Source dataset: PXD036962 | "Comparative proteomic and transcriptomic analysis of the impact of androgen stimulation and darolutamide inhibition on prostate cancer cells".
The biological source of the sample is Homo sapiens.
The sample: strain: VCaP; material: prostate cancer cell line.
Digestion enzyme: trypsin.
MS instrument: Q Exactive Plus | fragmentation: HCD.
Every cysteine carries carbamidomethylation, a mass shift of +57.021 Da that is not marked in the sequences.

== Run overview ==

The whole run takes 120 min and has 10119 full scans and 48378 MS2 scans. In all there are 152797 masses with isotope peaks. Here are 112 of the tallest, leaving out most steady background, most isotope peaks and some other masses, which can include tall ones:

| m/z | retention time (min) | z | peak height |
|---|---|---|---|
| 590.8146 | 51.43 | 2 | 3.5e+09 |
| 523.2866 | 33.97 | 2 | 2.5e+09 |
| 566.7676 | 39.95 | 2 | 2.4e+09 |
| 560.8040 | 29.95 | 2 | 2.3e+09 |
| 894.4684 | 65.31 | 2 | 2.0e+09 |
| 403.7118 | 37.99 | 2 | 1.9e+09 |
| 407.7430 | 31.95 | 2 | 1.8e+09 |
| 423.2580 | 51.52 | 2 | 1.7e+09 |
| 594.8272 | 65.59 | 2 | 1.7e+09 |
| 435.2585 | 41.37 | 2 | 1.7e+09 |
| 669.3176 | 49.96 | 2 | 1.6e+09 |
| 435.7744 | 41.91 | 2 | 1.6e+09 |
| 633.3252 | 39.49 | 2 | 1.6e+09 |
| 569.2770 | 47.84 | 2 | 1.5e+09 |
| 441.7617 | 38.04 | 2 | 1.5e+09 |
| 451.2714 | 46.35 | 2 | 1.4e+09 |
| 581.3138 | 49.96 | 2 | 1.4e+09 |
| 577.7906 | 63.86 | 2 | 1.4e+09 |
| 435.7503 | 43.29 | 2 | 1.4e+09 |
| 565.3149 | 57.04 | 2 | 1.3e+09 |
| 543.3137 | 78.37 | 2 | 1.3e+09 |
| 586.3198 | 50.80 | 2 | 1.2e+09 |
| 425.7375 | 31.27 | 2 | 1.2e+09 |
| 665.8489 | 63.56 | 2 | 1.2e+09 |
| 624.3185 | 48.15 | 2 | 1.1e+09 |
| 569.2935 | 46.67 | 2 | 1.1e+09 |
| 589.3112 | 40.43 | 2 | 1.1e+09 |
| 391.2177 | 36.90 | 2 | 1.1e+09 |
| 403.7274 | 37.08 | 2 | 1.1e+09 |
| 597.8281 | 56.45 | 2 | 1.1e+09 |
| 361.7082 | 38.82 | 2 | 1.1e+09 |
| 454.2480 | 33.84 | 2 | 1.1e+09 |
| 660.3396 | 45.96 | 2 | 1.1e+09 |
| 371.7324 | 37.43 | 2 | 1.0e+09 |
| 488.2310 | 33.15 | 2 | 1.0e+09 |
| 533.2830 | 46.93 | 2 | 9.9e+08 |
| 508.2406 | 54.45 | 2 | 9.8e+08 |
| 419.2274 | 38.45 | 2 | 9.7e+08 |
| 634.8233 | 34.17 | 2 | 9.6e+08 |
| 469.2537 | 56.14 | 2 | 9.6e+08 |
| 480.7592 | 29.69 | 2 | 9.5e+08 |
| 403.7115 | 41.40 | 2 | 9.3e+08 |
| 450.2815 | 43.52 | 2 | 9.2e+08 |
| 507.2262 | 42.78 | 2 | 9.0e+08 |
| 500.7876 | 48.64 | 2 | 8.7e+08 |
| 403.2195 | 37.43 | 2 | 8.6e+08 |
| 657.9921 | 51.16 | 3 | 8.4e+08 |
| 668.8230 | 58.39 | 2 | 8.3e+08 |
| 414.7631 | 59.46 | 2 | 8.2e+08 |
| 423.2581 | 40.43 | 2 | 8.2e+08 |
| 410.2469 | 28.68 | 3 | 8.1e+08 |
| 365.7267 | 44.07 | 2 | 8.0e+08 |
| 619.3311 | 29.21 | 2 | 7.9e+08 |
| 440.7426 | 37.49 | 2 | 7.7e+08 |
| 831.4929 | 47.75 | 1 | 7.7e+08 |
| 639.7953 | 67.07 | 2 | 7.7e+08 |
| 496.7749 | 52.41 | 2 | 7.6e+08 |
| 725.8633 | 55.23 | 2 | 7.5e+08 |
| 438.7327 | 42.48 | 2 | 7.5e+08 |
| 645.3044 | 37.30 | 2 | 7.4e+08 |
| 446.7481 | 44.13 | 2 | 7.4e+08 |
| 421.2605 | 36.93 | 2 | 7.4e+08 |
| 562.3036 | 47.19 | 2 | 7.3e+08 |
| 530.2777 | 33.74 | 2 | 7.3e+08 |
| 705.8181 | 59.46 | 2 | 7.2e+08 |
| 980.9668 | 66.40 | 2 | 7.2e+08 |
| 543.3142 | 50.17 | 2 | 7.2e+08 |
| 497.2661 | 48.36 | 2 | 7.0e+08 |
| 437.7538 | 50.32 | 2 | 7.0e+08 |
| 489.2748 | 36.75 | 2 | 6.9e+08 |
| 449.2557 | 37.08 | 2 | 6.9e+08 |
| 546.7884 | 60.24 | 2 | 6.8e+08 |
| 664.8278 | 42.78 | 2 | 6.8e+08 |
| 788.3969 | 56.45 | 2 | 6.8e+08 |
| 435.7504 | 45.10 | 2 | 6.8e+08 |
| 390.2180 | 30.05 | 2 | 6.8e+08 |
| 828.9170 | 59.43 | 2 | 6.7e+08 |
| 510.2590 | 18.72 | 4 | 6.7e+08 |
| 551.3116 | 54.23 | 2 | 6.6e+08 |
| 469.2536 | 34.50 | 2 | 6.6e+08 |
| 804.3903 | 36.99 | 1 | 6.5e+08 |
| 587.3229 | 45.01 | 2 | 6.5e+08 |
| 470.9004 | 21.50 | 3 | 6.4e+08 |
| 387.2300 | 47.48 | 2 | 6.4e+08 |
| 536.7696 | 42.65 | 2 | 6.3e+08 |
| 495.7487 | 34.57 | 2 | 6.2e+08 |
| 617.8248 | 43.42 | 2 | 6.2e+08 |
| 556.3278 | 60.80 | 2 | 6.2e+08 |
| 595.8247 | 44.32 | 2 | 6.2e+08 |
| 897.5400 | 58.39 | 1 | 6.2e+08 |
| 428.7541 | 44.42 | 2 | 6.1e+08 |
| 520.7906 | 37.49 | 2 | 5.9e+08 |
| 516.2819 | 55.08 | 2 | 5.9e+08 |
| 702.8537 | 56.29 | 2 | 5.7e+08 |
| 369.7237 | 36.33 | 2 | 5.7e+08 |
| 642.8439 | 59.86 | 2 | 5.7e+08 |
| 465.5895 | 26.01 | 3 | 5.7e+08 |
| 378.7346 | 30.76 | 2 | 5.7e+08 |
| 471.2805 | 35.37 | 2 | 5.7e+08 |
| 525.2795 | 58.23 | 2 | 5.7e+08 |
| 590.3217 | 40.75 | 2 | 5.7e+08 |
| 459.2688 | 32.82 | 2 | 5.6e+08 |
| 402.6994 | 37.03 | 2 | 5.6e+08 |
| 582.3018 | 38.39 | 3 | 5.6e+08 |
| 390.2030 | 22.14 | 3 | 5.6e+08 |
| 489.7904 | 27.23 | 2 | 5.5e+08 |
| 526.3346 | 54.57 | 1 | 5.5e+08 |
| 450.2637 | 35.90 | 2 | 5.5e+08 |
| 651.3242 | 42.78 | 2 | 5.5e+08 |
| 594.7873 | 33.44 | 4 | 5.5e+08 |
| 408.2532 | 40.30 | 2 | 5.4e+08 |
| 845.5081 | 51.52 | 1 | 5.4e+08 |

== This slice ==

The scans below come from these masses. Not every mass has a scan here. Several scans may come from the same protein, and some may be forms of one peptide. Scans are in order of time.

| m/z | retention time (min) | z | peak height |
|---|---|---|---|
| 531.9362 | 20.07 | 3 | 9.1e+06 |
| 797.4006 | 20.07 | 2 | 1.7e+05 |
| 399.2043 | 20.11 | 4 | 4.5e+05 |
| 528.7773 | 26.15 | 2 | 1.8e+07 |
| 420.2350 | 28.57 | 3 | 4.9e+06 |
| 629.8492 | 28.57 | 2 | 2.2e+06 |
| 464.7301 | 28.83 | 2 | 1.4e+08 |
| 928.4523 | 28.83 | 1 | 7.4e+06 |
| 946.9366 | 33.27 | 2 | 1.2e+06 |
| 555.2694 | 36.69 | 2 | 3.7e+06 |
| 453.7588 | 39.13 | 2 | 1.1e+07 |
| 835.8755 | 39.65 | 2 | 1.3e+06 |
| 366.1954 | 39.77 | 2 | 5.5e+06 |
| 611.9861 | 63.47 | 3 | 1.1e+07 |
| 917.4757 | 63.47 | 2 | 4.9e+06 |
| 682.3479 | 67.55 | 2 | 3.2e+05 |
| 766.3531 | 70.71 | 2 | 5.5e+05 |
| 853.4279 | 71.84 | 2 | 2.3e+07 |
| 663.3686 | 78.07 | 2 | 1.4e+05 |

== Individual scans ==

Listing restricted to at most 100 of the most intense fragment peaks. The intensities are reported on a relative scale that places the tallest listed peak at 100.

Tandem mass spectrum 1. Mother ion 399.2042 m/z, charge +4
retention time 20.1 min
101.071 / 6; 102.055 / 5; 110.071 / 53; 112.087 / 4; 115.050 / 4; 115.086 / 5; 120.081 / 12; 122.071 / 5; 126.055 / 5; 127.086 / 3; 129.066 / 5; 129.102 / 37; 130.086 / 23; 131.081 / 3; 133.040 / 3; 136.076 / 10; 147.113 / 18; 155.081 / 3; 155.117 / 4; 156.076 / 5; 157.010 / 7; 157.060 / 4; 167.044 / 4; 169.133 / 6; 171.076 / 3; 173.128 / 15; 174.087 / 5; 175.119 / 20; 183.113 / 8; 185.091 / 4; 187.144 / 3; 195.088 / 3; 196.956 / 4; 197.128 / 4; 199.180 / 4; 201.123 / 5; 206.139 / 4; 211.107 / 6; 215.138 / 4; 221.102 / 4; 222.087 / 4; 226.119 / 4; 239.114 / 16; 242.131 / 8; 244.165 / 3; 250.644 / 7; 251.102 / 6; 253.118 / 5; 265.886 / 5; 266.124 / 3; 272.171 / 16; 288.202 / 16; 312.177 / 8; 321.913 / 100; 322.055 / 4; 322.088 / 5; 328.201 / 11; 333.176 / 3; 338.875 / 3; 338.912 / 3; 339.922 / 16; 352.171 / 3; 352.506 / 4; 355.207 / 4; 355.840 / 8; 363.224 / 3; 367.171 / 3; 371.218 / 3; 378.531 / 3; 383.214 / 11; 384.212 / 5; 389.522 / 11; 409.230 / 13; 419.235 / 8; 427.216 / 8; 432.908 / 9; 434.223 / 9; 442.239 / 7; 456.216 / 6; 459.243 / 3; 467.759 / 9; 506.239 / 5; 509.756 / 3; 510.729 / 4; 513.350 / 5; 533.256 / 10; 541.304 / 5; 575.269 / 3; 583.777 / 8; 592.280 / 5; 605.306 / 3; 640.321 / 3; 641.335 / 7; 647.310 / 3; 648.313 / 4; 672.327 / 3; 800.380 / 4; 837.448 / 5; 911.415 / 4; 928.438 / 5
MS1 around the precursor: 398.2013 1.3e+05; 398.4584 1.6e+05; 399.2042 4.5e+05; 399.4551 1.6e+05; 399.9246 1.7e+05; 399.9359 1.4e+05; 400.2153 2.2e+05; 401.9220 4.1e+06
Match: NSLITHQQTHTGEK, 0.98
Ion assignments: [(101.071, "Q immonium"), (102.055, "E immonium"), (110.071, "H immonium"), (129.102, "y1-H2O+"), (130.086, "y1-NH3+"), (147.113, "y1+"), (174.087, "a2+"), (333.176, "y3+"), (355.840, "y9+++"), (367.171, "int. THQ"), (389.522, "y10+++"), (427.216, "y11+++"), (434.223, "y4+"), (456.216, "y8-NH3++"), (533.256, "y9++"), (575.269, "y10-NH3++"), (583.777, "y10++"), (640.321, "y11++"), (672.327, "y6+"), (800.380, "y7+"), (911.415, "y8-NH3+"), (928.438, "y8+")]

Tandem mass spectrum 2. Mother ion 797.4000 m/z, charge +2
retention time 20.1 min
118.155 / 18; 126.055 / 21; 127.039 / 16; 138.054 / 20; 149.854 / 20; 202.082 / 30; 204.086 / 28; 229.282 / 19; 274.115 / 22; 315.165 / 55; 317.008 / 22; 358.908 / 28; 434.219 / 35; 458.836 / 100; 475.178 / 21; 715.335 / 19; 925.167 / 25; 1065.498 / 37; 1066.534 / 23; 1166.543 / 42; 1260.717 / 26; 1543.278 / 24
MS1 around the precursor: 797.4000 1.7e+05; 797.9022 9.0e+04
Match: NSLITHQQTHTGEK, 0.90
Ion assignments: [(202.082, "b2+"), (315.165, "b3+"), (434.219, "y4+"), (715.335, "b13-H2O++"), (1065.498, "y9+"), (1166.543, "y10+")]

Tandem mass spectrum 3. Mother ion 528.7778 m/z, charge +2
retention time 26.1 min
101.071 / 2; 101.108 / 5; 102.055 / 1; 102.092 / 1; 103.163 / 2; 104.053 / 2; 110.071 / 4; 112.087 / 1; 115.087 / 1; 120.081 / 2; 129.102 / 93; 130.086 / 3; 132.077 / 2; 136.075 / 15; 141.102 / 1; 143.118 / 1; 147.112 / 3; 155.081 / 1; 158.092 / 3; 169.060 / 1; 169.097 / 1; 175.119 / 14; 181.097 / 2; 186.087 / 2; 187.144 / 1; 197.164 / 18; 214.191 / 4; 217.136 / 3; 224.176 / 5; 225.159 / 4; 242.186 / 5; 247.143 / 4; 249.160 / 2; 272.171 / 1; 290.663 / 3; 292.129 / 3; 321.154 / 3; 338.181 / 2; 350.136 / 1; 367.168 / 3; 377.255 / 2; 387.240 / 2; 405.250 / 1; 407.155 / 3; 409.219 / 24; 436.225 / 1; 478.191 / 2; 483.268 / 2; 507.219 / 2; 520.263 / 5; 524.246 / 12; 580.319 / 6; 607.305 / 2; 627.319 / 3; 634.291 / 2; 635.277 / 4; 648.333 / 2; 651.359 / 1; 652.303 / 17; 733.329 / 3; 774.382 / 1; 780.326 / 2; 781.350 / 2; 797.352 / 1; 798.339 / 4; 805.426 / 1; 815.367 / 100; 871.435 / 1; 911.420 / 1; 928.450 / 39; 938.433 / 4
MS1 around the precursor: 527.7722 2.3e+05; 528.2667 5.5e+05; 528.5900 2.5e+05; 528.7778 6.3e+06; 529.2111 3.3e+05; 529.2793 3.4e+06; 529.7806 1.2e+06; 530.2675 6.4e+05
Match: KIYQDAYR, 0.99
Ion assignments: [(101.071, "Q immonium"), (101.108, "a1+"), (112.087, "R-NH3 immonium"), (136.075, "Y immonium"), (158.092, "y1-NH3+"), (175.119, "y1+"), (214.191, "a2+"), (224.176, "b2-H2O+"), (225.159, "b2-NH3+"), (242.186, "b2+"), (292.129, "int. YQ"), (321.154, "y2-NH3+"), (338.181, "y2+"), (350.136, "int. DAY"), (377.255, "a3+"), (387.240, "b3-H2O+"), (405.250, "b3+"), (407.155, "int. YQD"), (409.219, "y3+"), (478.191, "int. YQDA"), (507.219, "y4-NH3+"), (520.263, "p-NH3++"), (524.246, "y4+"), (634.291, "y5-H2O+"), (635.277, "y5-NH3+"), (648.333, "b5+"), (652.303, "y5+"), (797.352, "y6-H2O+"), (798.339, "y6-NH3+"), (815.367, "y6+"), (911.420, "y7-NH3+"), (928.450, "y7+")]

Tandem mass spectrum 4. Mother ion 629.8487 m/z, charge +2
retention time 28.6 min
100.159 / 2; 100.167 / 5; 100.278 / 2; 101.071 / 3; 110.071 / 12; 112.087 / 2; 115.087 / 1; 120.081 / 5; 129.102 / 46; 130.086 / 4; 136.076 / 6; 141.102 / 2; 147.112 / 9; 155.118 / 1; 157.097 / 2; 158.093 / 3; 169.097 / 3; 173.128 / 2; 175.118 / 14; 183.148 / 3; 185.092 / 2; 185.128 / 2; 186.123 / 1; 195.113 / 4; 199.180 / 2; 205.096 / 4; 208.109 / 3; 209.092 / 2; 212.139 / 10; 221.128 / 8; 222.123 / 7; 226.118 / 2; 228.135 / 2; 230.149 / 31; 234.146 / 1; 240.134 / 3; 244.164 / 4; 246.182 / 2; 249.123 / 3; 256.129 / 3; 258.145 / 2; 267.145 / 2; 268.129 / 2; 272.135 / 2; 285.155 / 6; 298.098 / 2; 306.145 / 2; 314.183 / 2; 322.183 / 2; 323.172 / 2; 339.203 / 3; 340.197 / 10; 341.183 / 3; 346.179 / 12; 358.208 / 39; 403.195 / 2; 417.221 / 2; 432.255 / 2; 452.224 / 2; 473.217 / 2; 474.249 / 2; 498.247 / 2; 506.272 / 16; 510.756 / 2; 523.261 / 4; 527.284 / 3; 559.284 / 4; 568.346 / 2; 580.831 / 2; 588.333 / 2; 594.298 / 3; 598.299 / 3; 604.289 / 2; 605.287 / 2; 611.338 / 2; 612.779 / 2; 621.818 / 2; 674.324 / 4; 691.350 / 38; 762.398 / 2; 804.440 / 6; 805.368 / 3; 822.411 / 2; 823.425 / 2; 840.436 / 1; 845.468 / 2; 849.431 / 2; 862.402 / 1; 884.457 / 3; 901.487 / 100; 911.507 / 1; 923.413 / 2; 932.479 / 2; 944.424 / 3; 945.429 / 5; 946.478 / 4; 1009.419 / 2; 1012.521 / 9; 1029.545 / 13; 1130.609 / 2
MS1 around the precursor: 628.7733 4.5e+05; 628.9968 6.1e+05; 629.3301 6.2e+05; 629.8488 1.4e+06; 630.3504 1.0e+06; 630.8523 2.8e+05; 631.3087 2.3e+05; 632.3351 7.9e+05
Match: TKQPIPAAYNR, 0.99
Ion assignments: [(101.071, "Q immonium"), (112.087, "R-NH3 immonium"), (136.076, "Y immonium"), (141.102, "int. PA-CO"), (158.093, "y1-NH3+"), (169.097, "int. PA"), (175.118, "y1+"), (212.139, "b2-H2O+"), (226.118, "int. QP"), (230.149, "b2+"), (240.134, "int. PAA"), (272.135, "y2-NH3+"), (306.145, "int. AAY"), (339.203, "int. QPI"), (340.197, "b3-H2O+"), (341.183, "b3-NH3+"), (346.179, "y6++"), (358.208, "b3+"), (403.195, "int. PAAY"), (452.224, "y3+"), (523.261, "y4+"), (568.346, "b5+"), (594.298, "y5+"), (674.324, "y6-NH3+"), (691.350, "y6+"), (804.440, "y7+"), (884.457, "y8-NH3+"), (901.487, "y8+"), (1012.521, "y9-NH3+"), (1029.545, "y9+")]

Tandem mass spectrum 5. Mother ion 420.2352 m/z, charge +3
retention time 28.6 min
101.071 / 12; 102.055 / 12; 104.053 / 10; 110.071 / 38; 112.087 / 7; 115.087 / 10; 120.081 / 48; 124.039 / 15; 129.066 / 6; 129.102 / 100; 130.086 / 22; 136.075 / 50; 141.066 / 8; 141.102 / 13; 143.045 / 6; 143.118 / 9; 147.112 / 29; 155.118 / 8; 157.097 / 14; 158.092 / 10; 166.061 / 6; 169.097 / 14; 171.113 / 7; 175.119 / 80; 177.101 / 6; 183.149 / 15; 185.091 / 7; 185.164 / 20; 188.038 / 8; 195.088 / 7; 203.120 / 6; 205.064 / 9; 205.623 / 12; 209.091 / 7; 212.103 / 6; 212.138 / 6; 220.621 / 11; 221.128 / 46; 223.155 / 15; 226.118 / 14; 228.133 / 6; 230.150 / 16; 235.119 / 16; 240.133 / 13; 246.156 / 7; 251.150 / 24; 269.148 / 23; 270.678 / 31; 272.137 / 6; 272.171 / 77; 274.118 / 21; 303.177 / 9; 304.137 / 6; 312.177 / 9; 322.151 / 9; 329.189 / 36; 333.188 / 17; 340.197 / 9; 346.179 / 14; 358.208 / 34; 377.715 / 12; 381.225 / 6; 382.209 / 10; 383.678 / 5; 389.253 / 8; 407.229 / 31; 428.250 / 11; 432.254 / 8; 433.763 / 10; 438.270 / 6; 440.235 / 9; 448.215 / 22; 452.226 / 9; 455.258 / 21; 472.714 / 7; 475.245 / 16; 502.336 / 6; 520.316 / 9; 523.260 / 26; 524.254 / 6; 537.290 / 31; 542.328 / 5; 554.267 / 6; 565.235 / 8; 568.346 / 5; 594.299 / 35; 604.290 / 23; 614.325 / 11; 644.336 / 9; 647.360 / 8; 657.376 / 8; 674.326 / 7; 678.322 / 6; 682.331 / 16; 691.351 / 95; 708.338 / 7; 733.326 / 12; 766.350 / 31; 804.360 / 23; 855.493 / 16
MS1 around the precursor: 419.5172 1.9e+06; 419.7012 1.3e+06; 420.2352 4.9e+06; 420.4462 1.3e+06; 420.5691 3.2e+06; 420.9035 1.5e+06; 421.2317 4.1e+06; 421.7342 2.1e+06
Same neutral mass as scan 4, in a different charge state and at about the same time. Recurring here: scan 4's b3+, b5+, y1+, y3+, y4+, y5+, y6+ and y6++.
Match: TKQPIPAAYNR, 0.99
Ion assignments: [(101.071, "Q immonium"), (112.087, "R-NH3 immonium"), (136.075, "Y immonium"), (158.092, "y1-NH3+"), (175.119, "y1+"), (212.138, "b2-H2O+"), (228.133, "b4++"), (230.150, "b2+"), (240.133, "int. PAA"), (272.137, "y2-NH3+"), (340.197, "b3-H2O+"), (346.179, "y6++"), (358.208, "b3+"), (452.226, "y3+"), (455.258, "b4+"), (523.260, "y4+"), (568.346, "b5+"), (594.299, "y5+"), (674.326, "y6-NH3+"), (691.351, "y6+")]

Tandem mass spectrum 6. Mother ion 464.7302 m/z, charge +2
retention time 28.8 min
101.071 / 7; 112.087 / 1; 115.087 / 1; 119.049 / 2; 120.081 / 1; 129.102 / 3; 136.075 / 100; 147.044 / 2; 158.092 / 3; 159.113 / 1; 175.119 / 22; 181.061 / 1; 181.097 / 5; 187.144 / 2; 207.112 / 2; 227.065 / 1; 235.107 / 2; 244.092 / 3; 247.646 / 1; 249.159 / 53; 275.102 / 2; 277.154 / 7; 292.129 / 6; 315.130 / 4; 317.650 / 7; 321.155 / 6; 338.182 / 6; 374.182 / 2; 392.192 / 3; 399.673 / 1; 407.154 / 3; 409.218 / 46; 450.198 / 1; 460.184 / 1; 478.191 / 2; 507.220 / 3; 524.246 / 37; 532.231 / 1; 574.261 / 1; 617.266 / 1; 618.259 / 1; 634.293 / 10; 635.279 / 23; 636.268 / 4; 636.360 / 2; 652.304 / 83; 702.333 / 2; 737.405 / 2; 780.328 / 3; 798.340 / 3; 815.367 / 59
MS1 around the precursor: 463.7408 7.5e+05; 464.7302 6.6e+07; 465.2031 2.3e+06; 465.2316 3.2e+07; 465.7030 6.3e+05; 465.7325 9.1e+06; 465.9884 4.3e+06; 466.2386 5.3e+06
Compared with scan 3, this peptide measures about 128.10 Da lighter. Recurring here: that scan's y1+, y2+, y3+, y4+, y5+ and y6+. Moved by the same mass: scan 3's b3+ to 277.154 (b2+ here).
Match: IYQDAYR, 0.99
Ion assignments: [(101.071, "Q immonium"), (112.087, "R-NH3 immonium"), (136.075, "Y immonium"), (158.092, "y1-NH3+"), (175.119, "y1+"), (207.112, "int. AY-CO"), (235.107, "int. AY"), (244.092, "int. QD"), (249.159, "a2+"), (277.154, "b2+"), (292.129, "int. YQ"), (315.130, "int. QDA"), (317.650, "y5-H2O++"), (321.155, "y2-NH3+"), (338.182, "y2+"), (392.192, "y3-NH3+"), (399.673, "y6-NH3++"), (407.154, "int. YQD"), (409.218, "y3+"), (478.191, "int. YQDA"), (507.220, "y4-NH3+"), (524.246, "y4+"), (634.293, "y5-H2O+"), (635.279, "y5-NH3+"), (652.304, "y5+"), (798.340, "y6-NH3+"), (815.367, "y6+")]

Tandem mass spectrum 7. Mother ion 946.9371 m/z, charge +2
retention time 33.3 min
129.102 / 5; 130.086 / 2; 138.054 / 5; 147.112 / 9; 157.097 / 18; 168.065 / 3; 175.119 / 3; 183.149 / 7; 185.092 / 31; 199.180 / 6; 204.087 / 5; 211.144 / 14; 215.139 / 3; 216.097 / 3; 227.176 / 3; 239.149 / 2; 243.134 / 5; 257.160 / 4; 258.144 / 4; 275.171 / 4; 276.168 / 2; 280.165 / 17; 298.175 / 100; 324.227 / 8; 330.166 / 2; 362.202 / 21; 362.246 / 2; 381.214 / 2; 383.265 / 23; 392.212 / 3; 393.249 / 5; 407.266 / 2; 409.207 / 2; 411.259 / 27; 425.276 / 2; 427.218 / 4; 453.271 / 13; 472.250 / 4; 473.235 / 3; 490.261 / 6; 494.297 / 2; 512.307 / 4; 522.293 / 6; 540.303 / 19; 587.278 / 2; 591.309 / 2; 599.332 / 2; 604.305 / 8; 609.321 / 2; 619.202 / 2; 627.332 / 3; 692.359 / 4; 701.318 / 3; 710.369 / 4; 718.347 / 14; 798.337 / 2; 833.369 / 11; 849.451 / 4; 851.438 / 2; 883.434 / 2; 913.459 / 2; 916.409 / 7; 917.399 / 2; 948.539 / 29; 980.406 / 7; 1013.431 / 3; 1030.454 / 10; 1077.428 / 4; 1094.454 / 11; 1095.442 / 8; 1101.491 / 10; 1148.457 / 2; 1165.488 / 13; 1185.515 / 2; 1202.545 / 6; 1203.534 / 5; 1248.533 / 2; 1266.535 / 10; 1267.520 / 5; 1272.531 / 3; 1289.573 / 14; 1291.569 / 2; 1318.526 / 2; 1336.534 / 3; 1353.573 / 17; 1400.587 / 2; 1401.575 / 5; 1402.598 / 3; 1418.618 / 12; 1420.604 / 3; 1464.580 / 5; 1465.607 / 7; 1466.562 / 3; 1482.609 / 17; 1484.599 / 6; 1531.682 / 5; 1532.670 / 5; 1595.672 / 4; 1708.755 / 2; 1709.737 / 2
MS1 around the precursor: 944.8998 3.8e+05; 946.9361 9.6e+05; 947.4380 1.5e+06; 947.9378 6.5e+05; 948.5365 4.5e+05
Match: SPLIESTANM[+15.9949]DNNQSQK, 0.99
Ion assignments: [(129.102, "y1-H2O+"), (130.086, "y1-NH3+"), (147.112, "y1+"), (157.097, "a2+"), (183.149, "int. PL-CO"), (185.092, "b2+"), (199.180, "int. LI-CO"), (211.144, "int. PL"), (215.139, "int. IE-CO"), (216.097, "int. QS"), (227.176, "int. LI"), (243.134, "int. IE"), (257.160, "y2-H2O+"), (258.144, "y2-NH3+"), (275.171, "y2+"), (280.165, "b3-H2O+"), (298.175, "b3+"), (324.227, "int. PLI"), (330.166, "int. IES"), (362.202, "y3+"), (383.265, "a4+"), (393.249, "b4-H2O+"), (411.259, "b4+"), (453.271, "int. PLIE"), (472.250, "y4-H2O+"), (473.235, "y4-NH3+"), (490.261, "y4+"), (512.307, "a5+"), (522.293, "b5-H2O+"), (540.303, "b5+"), (587.278, "y5-NH3+"), (604.305, "y5+"), (609.321, "b6-H2O+"), (627.332, "b6+"), (701.318, "y6-NH3+"), (710.369, "b7-H2O+"), (718.347, "y6+"), (833.369, "y7+"), (913.459, "b9+"), (916.409, "y8-CH4SO+"), (980.406, "y8+"), (1030.454, "y9-CH4SO+"), (1077.428, "y9-NH3+"), (1094.454, "y9+"), (1101.491, "y10-CH4SO+"), (1148.457, "y10-NH3+"), (1165.488, "y10+"), (1202.545, "y11-CH4SO+"), (1248.533, "y11-H2O+"), (1266.535, "y11+"), (1272.531, "b12-NH3+"), (1289.573, "b12+"), (1336.534, "y12-NH3+"), (1353.573, "y12+"), (1418.618, "y13-CH4SO+"), (1482.609, "y13+"), (1531.682, "b14+")]

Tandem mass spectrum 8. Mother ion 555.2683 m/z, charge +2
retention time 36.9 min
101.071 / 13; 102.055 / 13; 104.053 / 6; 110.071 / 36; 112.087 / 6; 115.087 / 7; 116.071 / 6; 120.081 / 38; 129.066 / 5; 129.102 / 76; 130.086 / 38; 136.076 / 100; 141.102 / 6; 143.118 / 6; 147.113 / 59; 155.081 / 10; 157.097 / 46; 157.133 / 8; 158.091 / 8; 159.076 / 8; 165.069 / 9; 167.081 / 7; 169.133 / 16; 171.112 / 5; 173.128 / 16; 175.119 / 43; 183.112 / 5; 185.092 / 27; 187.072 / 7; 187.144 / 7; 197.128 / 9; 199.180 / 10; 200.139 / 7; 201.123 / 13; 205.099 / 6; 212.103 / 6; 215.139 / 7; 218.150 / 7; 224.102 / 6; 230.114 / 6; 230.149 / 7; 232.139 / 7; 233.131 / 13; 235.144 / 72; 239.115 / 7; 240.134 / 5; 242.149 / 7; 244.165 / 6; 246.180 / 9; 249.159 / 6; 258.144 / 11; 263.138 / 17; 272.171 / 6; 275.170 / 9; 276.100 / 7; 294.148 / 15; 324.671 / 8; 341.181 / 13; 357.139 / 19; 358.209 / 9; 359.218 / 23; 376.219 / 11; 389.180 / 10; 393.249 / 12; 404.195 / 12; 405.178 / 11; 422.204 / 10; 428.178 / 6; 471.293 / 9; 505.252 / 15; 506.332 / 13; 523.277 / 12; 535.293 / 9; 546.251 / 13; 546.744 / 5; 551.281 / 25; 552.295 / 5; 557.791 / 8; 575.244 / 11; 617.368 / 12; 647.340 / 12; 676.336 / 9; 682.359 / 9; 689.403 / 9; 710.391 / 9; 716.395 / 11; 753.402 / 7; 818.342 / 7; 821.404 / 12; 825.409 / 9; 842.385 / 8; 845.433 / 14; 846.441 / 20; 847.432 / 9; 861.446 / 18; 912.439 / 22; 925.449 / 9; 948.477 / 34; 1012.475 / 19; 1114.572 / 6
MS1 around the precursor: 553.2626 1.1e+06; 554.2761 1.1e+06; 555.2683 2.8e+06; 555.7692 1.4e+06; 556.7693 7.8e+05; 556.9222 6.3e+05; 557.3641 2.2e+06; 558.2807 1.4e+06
Match: PSGDAFIQM[+15.9949]K, 0.99
Ion assignments: [(101.071, "Q immonium"), (104.053, "M immonium"), (120.081, "F immonium"), (129.102, "y1-H2O+"), (130.086, "y1-NH3+"), (147.113, "y1+"), (157.097, "a2+"), (167.081, "b2-H2O+"), (185.092, "b2+"), (224.102, "b3-H2O+"), (230.149, "y2-CH4SO+"), (294.148, "y2+"), (357.139, "b4+"), (358.209, "y3-CH4SO+"), (404.195, "y3-H2O+"), (405.178, "y3-NH3+"), (422.204, "y3+"), (428.178, "b5+"), (471.293, "y4-CH4SO+"), (535.293, "y4+"), (575.244, "b6+"), (682.359, "y5+"), (753.402, "y6+"), (861.446, "y8-CH4SO+"), (925.449, "y8+"), (948.477, "y9-CH4SO+"), (1012.475, "y9+")]

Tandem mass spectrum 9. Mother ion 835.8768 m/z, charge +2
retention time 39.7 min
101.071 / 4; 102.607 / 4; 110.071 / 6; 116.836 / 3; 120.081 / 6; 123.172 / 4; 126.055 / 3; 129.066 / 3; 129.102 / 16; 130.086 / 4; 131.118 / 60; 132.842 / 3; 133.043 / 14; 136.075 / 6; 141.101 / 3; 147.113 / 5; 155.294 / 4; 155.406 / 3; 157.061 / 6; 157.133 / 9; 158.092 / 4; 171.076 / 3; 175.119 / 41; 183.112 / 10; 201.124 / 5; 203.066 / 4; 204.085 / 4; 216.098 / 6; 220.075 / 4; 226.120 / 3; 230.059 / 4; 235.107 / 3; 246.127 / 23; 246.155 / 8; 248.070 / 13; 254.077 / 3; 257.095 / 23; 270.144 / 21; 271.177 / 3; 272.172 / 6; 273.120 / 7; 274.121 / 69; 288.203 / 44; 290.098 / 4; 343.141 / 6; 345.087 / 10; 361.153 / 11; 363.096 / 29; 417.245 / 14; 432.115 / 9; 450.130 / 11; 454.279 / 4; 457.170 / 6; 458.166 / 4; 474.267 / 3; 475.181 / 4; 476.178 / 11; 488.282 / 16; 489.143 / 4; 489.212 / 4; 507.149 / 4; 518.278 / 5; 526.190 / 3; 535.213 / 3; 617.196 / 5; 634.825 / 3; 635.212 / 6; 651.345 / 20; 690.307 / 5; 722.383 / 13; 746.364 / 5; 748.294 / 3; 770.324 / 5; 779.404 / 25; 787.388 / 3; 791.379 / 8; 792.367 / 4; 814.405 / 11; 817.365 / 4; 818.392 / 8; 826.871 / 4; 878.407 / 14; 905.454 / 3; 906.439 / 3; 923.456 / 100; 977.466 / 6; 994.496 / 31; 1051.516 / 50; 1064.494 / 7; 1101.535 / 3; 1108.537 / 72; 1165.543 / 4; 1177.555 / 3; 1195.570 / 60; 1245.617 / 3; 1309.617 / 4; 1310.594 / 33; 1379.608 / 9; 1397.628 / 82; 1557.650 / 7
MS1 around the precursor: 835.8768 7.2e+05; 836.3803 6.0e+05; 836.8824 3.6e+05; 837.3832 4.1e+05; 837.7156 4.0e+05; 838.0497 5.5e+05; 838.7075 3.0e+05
Match: ICSDSGGASGGAYAEIR, 0.99
Ion assignments: [(101.071, "int. GA-CO"), (129.066, "int. GA"), (133.043, "C(cam) immonium"), (136.075, "Y immonium"), (158.092, "y1-NH3+"), (175.119, "y1+"), (203.066, "int. SD"), (216.098, "int. GAS"), (220.075, "int. CS-CO"), (230.059, "int. CS-H2O"), (235.107, "int. AY"), (246.127, "a2+"), (248.070, "int. CS"), (271.177, "y2-NH3+"), (273.120, "int. SGGA"), (274.121, "b2+"), (288.203, "y2+"), (290.098, "int. SDS"), (343.141, "b3-H2O+"), (345.087, "int. CSD-H2O"), (361.153, "b3+"), (363.096, "int. CSD"), (417.245, "y3+"), (450.130, "int. CSDS"), (458.166, "b4-H2O+"), (476.178, "b4+"), (488.282, "y4+"), (651.345, "y5+"), (690.307, "y15-H2O++"), (722.383, "y6+"), (748.294, "b8+"), (770.324, "y16-H2O++"), (779.404, "y7+"), (826.871, "p-H2O++"), (905.454, "y9-H2O+"), (906.439, "y9-NH3+"), (923.456, "y9+"), (977.466, "y10-NH3+"), (994.496, "y10+"), (1051.516, "y11+"), (1108.537, "y12+"), (1177.555, "y13-H2O+"), (1195.570, "y13+"), (1310.594, "y14+"), (1379.608, "y15-H2O+"), (1397.628, "y15+"), (1557.650, "y16+")]

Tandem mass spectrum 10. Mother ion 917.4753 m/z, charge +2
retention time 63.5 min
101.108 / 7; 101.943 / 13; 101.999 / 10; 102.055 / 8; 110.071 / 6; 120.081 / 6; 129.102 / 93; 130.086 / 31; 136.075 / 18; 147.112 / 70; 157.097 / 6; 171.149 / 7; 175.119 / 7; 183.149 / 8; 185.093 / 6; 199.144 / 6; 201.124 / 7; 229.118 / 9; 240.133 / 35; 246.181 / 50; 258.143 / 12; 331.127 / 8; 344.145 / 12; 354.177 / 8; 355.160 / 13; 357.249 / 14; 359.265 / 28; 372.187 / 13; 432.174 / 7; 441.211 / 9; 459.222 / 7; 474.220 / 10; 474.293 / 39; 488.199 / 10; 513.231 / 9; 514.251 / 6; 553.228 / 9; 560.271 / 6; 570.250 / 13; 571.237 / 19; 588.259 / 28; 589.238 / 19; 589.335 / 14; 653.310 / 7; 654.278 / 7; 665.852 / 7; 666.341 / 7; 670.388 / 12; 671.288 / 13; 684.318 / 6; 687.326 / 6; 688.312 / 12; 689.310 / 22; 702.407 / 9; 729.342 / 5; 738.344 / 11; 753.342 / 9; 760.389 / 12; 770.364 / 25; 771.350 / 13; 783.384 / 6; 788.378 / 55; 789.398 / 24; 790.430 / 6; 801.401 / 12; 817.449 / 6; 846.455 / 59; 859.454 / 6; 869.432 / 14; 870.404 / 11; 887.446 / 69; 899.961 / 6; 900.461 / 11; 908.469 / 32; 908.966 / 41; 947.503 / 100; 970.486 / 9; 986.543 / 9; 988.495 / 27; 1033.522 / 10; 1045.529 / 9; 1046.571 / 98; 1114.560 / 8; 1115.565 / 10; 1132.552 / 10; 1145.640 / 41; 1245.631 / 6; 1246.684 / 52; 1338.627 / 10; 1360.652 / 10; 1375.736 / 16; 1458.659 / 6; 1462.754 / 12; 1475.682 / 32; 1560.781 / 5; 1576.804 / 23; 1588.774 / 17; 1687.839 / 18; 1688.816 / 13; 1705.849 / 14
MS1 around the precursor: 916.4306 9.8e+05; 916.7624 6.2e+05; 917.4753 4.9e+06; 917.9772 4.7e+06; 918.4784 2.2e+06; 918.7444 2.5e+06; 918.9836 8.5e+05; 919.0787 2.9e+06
Match: KENSETVVTGSLDDLVK, 0.99
Ion assignments: [(101.108, "a1+"), (102.055, "E immonium"), (129.102, "y1-H2O+"), (130.086, "y1-NH3+"), (147.112, "y1+"), (171.149, "int. VV-CO"), (199.144, "int. VV"), (201.124, "int. TV"), (229.118, "int. LD"), (240.133, "b2-H2O+"), (246.181, "y2+"), (258.143, "b2+"), (331.127, "int. ENS"), (344.145, "int. LDD"), (354.177, "b3-H2O+"), (355.160, "b3-NH3+"), (359.265, "y3+"), (372.187, "b3+"), (432.174, "int. NSET"), (441.211, "b4-H2O+"), (459.222, "b4+"), (474.293, "y4+"), (514.251, "b10-H2O++"), (560.271, "a5+"), (570.250, "b5-H2O+"), (571.237, "b5-NH3+"), (588.259, "b5+"), (689.310, "b6+"), (702.407, "y6+"), (729.342, "b14-H2O++"), (738.344, "b14++"), (770.364, "b7-H2O+"), (771.350, "b7-NH3+"), (788.378, "b7+"), (846.455, "y8+"), (859.454, "a8+"), (869.432, "b8-H2O+"), (887.446, "b8+"), (908.469, "p-H2O++"), (908.966, "p-NH3++"), (947.503, "y9+"), (970.486, "b9-H2O+"), (988.495, "b9+"), (1046.571, "y10+"), (1132.552, "b11+"), (1145.640, "y11+"), (1245.631, "b12+"), (1246.684, "y12+"), (1360.652, "b13+"), (1375.736, "y13+"), (1458.659, "b14-NH3+"), (1462.754, "y14+"), (1475.682, "b14+"), (1560.781, "a15+"), (1576.804, "y15+"), (1588.774, "b15+"), (1687.839, "b16+"), (1688.816, "y16-NH3+"), (1705.849, "y16+")]

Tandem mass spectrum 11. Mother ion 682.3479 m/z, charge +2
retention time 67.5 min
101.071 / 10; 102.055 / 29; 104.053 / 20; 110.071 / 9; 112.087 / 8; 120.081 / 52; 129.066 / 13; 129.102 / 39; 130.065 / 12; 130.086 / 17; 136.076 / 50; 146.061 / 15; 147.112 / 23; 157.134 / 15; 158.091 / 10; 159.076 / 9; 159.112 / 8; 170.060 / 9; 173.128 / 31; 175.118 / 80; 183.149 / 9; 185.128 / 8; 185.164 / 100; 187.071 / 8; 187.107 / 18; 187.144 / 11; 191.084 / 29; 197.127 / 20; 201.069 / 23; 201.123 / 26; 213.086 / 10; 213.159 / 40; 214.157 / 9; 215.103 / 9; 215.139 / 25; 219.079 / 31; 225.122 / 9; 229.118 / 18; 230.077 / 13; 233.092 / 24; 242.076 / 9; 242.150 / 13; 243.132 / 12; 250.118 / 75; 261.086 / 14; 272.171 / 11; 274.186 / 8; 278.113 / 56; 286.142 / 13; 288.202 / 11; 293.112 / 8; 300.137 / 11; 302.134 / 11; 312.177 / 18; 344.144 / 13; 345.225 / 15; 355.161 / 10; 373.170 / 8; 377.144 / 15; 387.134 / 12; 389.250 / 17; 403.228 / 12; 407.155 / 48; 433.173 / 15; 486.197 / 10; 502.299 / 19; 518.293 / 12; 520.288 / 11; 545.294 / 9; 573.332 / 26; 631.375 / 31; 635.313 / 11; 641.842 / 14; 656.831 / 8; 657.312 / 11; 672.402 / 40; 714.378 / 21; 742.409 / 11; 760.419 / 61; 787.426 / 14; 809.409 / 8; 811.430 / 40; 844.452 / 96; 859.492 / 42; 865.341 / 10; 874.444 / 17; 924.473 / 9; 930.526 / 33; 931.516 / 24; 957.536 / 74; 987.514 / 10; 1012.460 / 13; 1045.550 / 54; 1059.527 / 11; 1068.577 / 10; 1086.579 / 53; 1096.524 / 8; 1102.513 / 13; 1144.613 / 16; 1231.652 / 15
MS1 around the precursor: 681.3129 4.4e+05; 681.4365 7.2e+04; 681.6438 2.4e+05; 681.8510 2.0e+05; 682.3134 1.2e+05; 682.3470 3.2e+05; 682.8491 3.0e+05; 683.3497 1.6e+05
Match: NYELGDVVEAVR, 0.99
Ion assignments: [(102.055, "E immonium"), (112.087, "R-NH3 immonium"), (136.076, "Y immonium"), (158.091, "y1-NH3+"), (175.118, "y1+"), (250.118, "a2+"), (261.086, "b2-NH3+"), (274.186, "y2+"), (278.113, "b2+"), (286.142, "int. LGD"), (345.225, "y3+"), (407.155, "b3+"), (573.332, "y5+"), (672.402, "y6+"), (787.426, "y7+"), (844.452, "y8+"), (957.536, "y9+"), (1068.577, "y10-H2O+"), (1086.579, "y10+")]
Apparently also in the isolation window: MSVDAVEIETLR [z=2] - b2+ 219.079, y2+ 288.202, y3+ 389.250, b4+ 433.173, y4+ 518.293, y5+ 631.375, y6+ 760.419, y7+ 859.492, y8+ 930.526, y9+ 1045.550, y10+ 1144.613, y11+ 1231.652

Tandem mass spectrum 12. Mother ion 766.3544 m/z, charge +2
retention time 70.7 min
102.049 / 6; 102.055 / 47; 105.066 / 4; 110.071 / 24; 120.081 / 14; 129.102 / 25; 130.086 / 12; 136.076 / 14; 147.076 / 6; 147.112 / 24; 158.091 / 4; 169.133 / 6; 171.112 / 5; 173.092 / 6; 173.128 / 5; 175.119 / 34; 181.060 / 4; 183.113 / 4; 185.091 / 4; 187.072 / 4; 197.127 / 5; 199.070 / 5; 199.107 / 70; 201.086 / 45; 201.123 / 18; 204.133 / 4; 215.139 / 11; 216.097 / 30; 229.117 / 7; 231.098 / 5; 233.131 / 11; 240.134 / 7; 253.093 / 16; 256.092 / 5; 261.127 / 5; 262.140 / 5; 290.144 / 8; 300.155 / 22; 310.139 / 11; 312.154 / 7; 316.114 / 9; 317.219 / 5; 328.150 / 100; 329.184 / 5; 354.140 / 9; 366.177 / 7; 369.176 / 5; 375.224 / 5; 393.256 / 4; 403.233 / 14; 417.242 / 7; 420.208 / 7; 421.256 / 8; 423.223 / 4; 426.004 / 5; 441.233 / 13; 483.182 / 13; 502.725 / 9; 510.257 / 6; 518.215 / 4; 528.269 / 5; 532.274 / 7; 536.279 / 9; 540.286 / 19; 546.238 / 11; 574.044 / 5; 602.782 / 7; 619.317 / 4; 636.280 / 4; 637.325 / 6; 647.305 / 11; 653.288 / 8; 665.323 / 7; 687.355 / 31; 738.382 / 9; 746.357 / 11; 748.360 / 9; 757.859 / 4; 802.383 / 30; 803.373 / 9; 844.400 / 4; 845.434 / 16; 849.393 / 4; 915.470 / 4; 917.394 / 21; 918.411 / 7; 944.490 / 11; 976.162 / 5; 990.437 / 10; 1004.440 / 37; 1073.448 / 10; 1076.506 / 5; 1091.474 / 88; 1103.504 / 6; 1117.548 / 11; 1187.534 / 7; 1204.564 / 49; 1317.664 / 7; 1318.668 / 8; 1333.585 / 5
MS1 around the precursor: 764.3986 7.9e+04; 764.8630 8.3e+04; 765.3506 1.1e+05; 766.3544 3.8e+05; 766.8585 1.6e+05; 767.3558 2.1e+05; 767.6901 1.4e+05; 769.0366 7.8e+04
Match: [+27.9949]-VAELSSDDFHLDR, 0.80
Ion assignments: [(102.055, "E immonium"), (110.071, "H immonium"), (120.081, "F immonium"), (158.091, "y1-NH3+"), (171.112, "a2+"), (173.092, "int. AE-CO"), (173.128, "int. LS-CO"), (175.119, "y1+"), (183.113, "int. LS-H2O"), (199.107, "b2+"), (201.086, "int. AE"), (201.123, "int. LS"), (229.117, "int. LD"), (290.144, "y2+"), (300.155, "a3+"), (310.139, "b3-H2O+"), (328.150, "b3+"), (366.177, "int. HLD"), (403.233, "y3+"), (423.223, "b4-H2O+"), (441.233, "b4+"), (502.725, "y8++"), (510.257, "b5-H2O+"), (528.269, "b5+"), (540.286, "y4+"), (546.238, "y9++"), (602.782, "y10++"), (687.355, "y5+"), (802.383, "y6+"), (1004.440, "y8+"), (1091.474, "y9+"), (1187.534, "y10-NH3+"), (1204.564, "y10+"), (1333.585, "y11+")]

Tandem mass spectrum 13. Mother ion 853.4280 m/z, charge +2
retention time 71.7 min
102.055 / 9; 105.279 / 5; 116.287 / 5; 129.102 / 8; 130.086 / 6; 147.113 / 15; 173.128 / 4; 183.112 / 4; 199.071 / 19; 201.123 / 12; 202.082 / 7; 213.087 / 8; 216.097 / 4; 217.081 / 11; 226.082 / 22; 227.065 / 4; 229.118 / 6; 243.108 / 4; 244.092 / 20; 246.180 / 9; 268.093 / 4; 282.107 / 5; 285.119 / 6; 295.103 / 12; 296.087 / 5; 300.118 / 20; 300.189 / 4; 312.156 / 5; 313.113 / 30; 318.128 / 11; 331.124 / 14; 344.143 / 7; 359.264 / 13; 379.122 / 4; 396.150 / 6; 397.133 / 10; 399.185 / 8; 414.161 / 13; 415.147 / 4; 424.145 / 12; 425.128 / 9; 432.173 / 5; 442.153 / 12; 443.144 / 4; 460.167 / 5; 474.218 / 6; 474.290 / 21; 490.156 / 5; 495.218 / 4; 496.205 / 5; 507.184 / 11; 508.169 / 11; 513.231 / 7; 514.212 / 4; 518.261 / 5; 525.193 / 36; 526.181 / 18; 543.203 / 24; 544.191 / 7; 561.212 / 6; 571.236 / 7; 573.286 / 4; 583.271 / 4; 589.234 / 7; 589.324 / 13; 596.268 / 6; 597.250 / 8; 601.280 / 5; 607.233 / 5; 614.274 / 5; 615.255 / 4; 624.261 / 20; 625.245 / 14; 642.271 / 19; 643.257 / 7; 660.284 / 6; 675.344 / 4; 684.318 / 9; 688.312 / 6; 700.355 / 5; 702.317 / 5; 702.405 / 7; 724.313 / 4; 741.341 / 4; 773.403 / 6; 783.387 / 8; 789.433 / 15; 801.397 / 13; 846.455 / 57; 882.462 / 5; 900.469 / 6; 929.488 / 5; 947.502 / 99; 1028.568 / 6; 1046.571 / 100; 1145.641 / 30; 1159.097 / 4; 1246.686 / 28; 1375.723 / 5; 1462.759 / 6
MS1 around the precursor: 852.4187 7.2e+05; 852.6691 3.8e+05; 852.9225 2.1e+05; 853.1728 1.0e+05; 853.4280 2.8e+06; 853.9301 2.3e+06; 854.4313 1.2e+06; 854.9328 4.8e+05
Compared with scan 10, the neutral mass is about 128.09 Da lighter. The peaks in common include that scan's y6+, y8+, y9+, y10+, y11+, y12+, y13+ and y14+. Shifted by that mass: that scan's b3+ to 244.092 (b2+ here), b4+ to 331.124 (b3+ here), b5+ to 460.167 (b4+ here), b6+ to 561.212 (b5+ here), b7+ to 660.284 (b6+ here).
Match: ENSETVVTGSLDDLVK, 0.99
Ion assignments: [(102.055, "a1+"), (129.102, "y1-H2O+"), (130.086, "y1-NH3+"), (147.113, "y1+"), (173.128, "int. TV-CO"), (183.112, "int. TV-H2O"), (199.071, "int. SE-H2O"), (201.123, "int. TV"), (202.082, "int. NS"), (216.097, "a2+"), (217.081, "int. SE"), (226.082, "b2-H2O+"), (227.065, "b2-NH3+"), (229.118, "int. LD"), (244.092, "b2+"), (246.180, "y2+"), (300.118, "int. SET-H2O"), (300.189, "int. TVV"), (313.113, "b3-H2O+"), (318.128, "int. SET"), (331.124, "b3+"), (344.143, "int. LDD"), (359.264, "y3+"), (432.173, "a4+"), (442.153, "b4-H2O+"), (443.144, "b4-NH3+"), (460.167, "b4+"), (474.290, "y4+"), (543.203, "b5-H2O+"), (544.191, "b5-NH3+"), (561.212, "b5+"), (642.271, "b6-H2O+"), (643.257, "b6-NH3+"), (660.284, "b6+"), (702.405, "y6+"), (741.341, "b7-H2O+"), (789.433, "y7+"), (846.455, "y8+"), (929.488, "y9-H2O+"), (947.502, "y9+"), (1028.568, "y10-H2O+"), (1046.571, "y10+"), (1145.641, "y11+"), (1246.686, "y12+"), (1375.723, "y13+"), (1462.759, "y14+")]

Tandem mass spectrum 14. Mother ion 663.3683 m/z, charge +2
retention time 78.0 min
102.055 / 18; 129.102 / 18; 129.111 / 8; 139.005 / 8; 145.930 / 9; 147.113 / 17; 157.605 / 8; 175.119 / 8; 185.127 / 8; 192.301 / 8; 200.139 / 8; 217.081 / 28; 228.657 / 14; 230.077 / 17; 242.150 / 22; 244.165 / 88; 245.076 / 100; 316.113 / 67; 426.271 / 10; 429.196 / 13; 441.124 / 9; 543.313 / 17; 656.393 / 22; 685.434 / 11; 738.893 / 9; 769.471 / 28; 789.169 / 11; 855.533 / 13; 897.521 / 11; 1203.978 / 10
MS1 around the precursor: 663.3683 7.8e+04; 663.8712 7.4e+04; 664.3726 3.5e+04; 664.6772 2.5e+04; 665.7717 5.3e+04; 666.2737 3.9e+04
Match: DEALQILALDPK, 0.99
Ion assignments: [(102.055, "E immonium"), (129.102, "y1-H2O+"), (147.113, "y1+"), (185.127, "int. AL"), (217.081, "a2+"), (242.150, "int. LQ"), (244.165, "y2+"), (245.076, "b2+"), (316.113, "b3+"), (426.271, "int. ALQI"), (429.196, "b4+"), (543.313, "y5+"), (656.393, "y6+"), (769.471, "y7+")]

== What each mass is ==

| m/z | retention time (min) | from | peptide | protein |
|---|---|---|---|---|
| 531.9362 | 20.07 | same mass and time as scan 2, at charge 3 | NSLITHQQTHTGEK | ZNF615 (or a close relative) |
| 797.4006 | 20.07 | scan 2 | NSLITHQQTHTGEK | ZNF615 (or a close relative) |
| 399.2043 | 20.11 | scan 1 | NSLITHQQTHTGEK | ZNF615 (or a close relative) |
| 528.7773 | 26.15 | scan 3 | KIYQDAYR | TFAM |
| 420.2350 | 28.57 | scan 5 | TKQPIPAAYNR | CDC73 |
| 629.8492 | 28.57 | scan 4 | TKQPIPAAYNR | CDC73 |
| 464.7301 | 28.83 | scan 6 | IYQDAYR | TFAM |
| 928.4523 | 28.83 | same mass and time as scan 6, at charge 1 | IYQDAYR | TFAM |
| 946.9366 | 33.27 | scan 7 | SPLIESTANM[+15.9949]DNNQSQK | PPP1R12A |
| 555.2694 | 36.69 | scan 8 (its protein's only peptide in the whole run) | PSGDAFIQM[+15.9949]K | ESRP1 (rests on one peptide) |
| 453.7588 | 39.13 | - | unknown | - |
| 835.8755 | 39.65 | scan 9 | ICSDSGGASGGAYAEIR | ZNF615 (or a close relative) |
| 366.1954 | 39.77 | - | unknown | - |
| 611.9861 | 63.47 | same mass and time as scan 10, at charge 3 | KENSETVVTGSLDDLVK | SKIC8 |
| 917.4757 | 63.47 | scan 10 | KENSETVVTGSLDDLVK | SKIC8 |
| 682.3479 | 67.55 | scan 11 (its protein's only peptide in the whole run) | NYELGDVVEAVR | RNF31 (rests on one peptide) |
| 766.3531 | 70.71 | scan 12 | [+27.9949]-VAELSSDDFHLDR (uncertain) | GLG1, if the peptide is right |
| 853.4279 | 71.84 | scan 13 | ENSETVVTGSLDDLVK | SKIC8 |
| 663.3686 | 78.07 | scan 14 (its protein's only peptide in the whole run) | DEALQILALDPK | ADNP2 (rests on one peptide) |

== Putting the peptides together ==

- Scans 1, 2 and 9: 2 peptides of Isoform 2 of Zinc finger protein 615 (ZNF615, Q8N8J6-2). These scans cover residues 77-93 and 396-409 of its 742 residues. Each could also come from a close relative.
- Scans 3 and 6: 2 peptides of Transcription factor A, mitochondrial (TFAM, Q00059). These scans cover residues 97-104 of its 246 residues.
- Scans 10 and 13: 2 peptides of Superkiller complex protein 8 (SKIC8, Q9GZS3). These scans cover residues 29-45 of its 305 residues.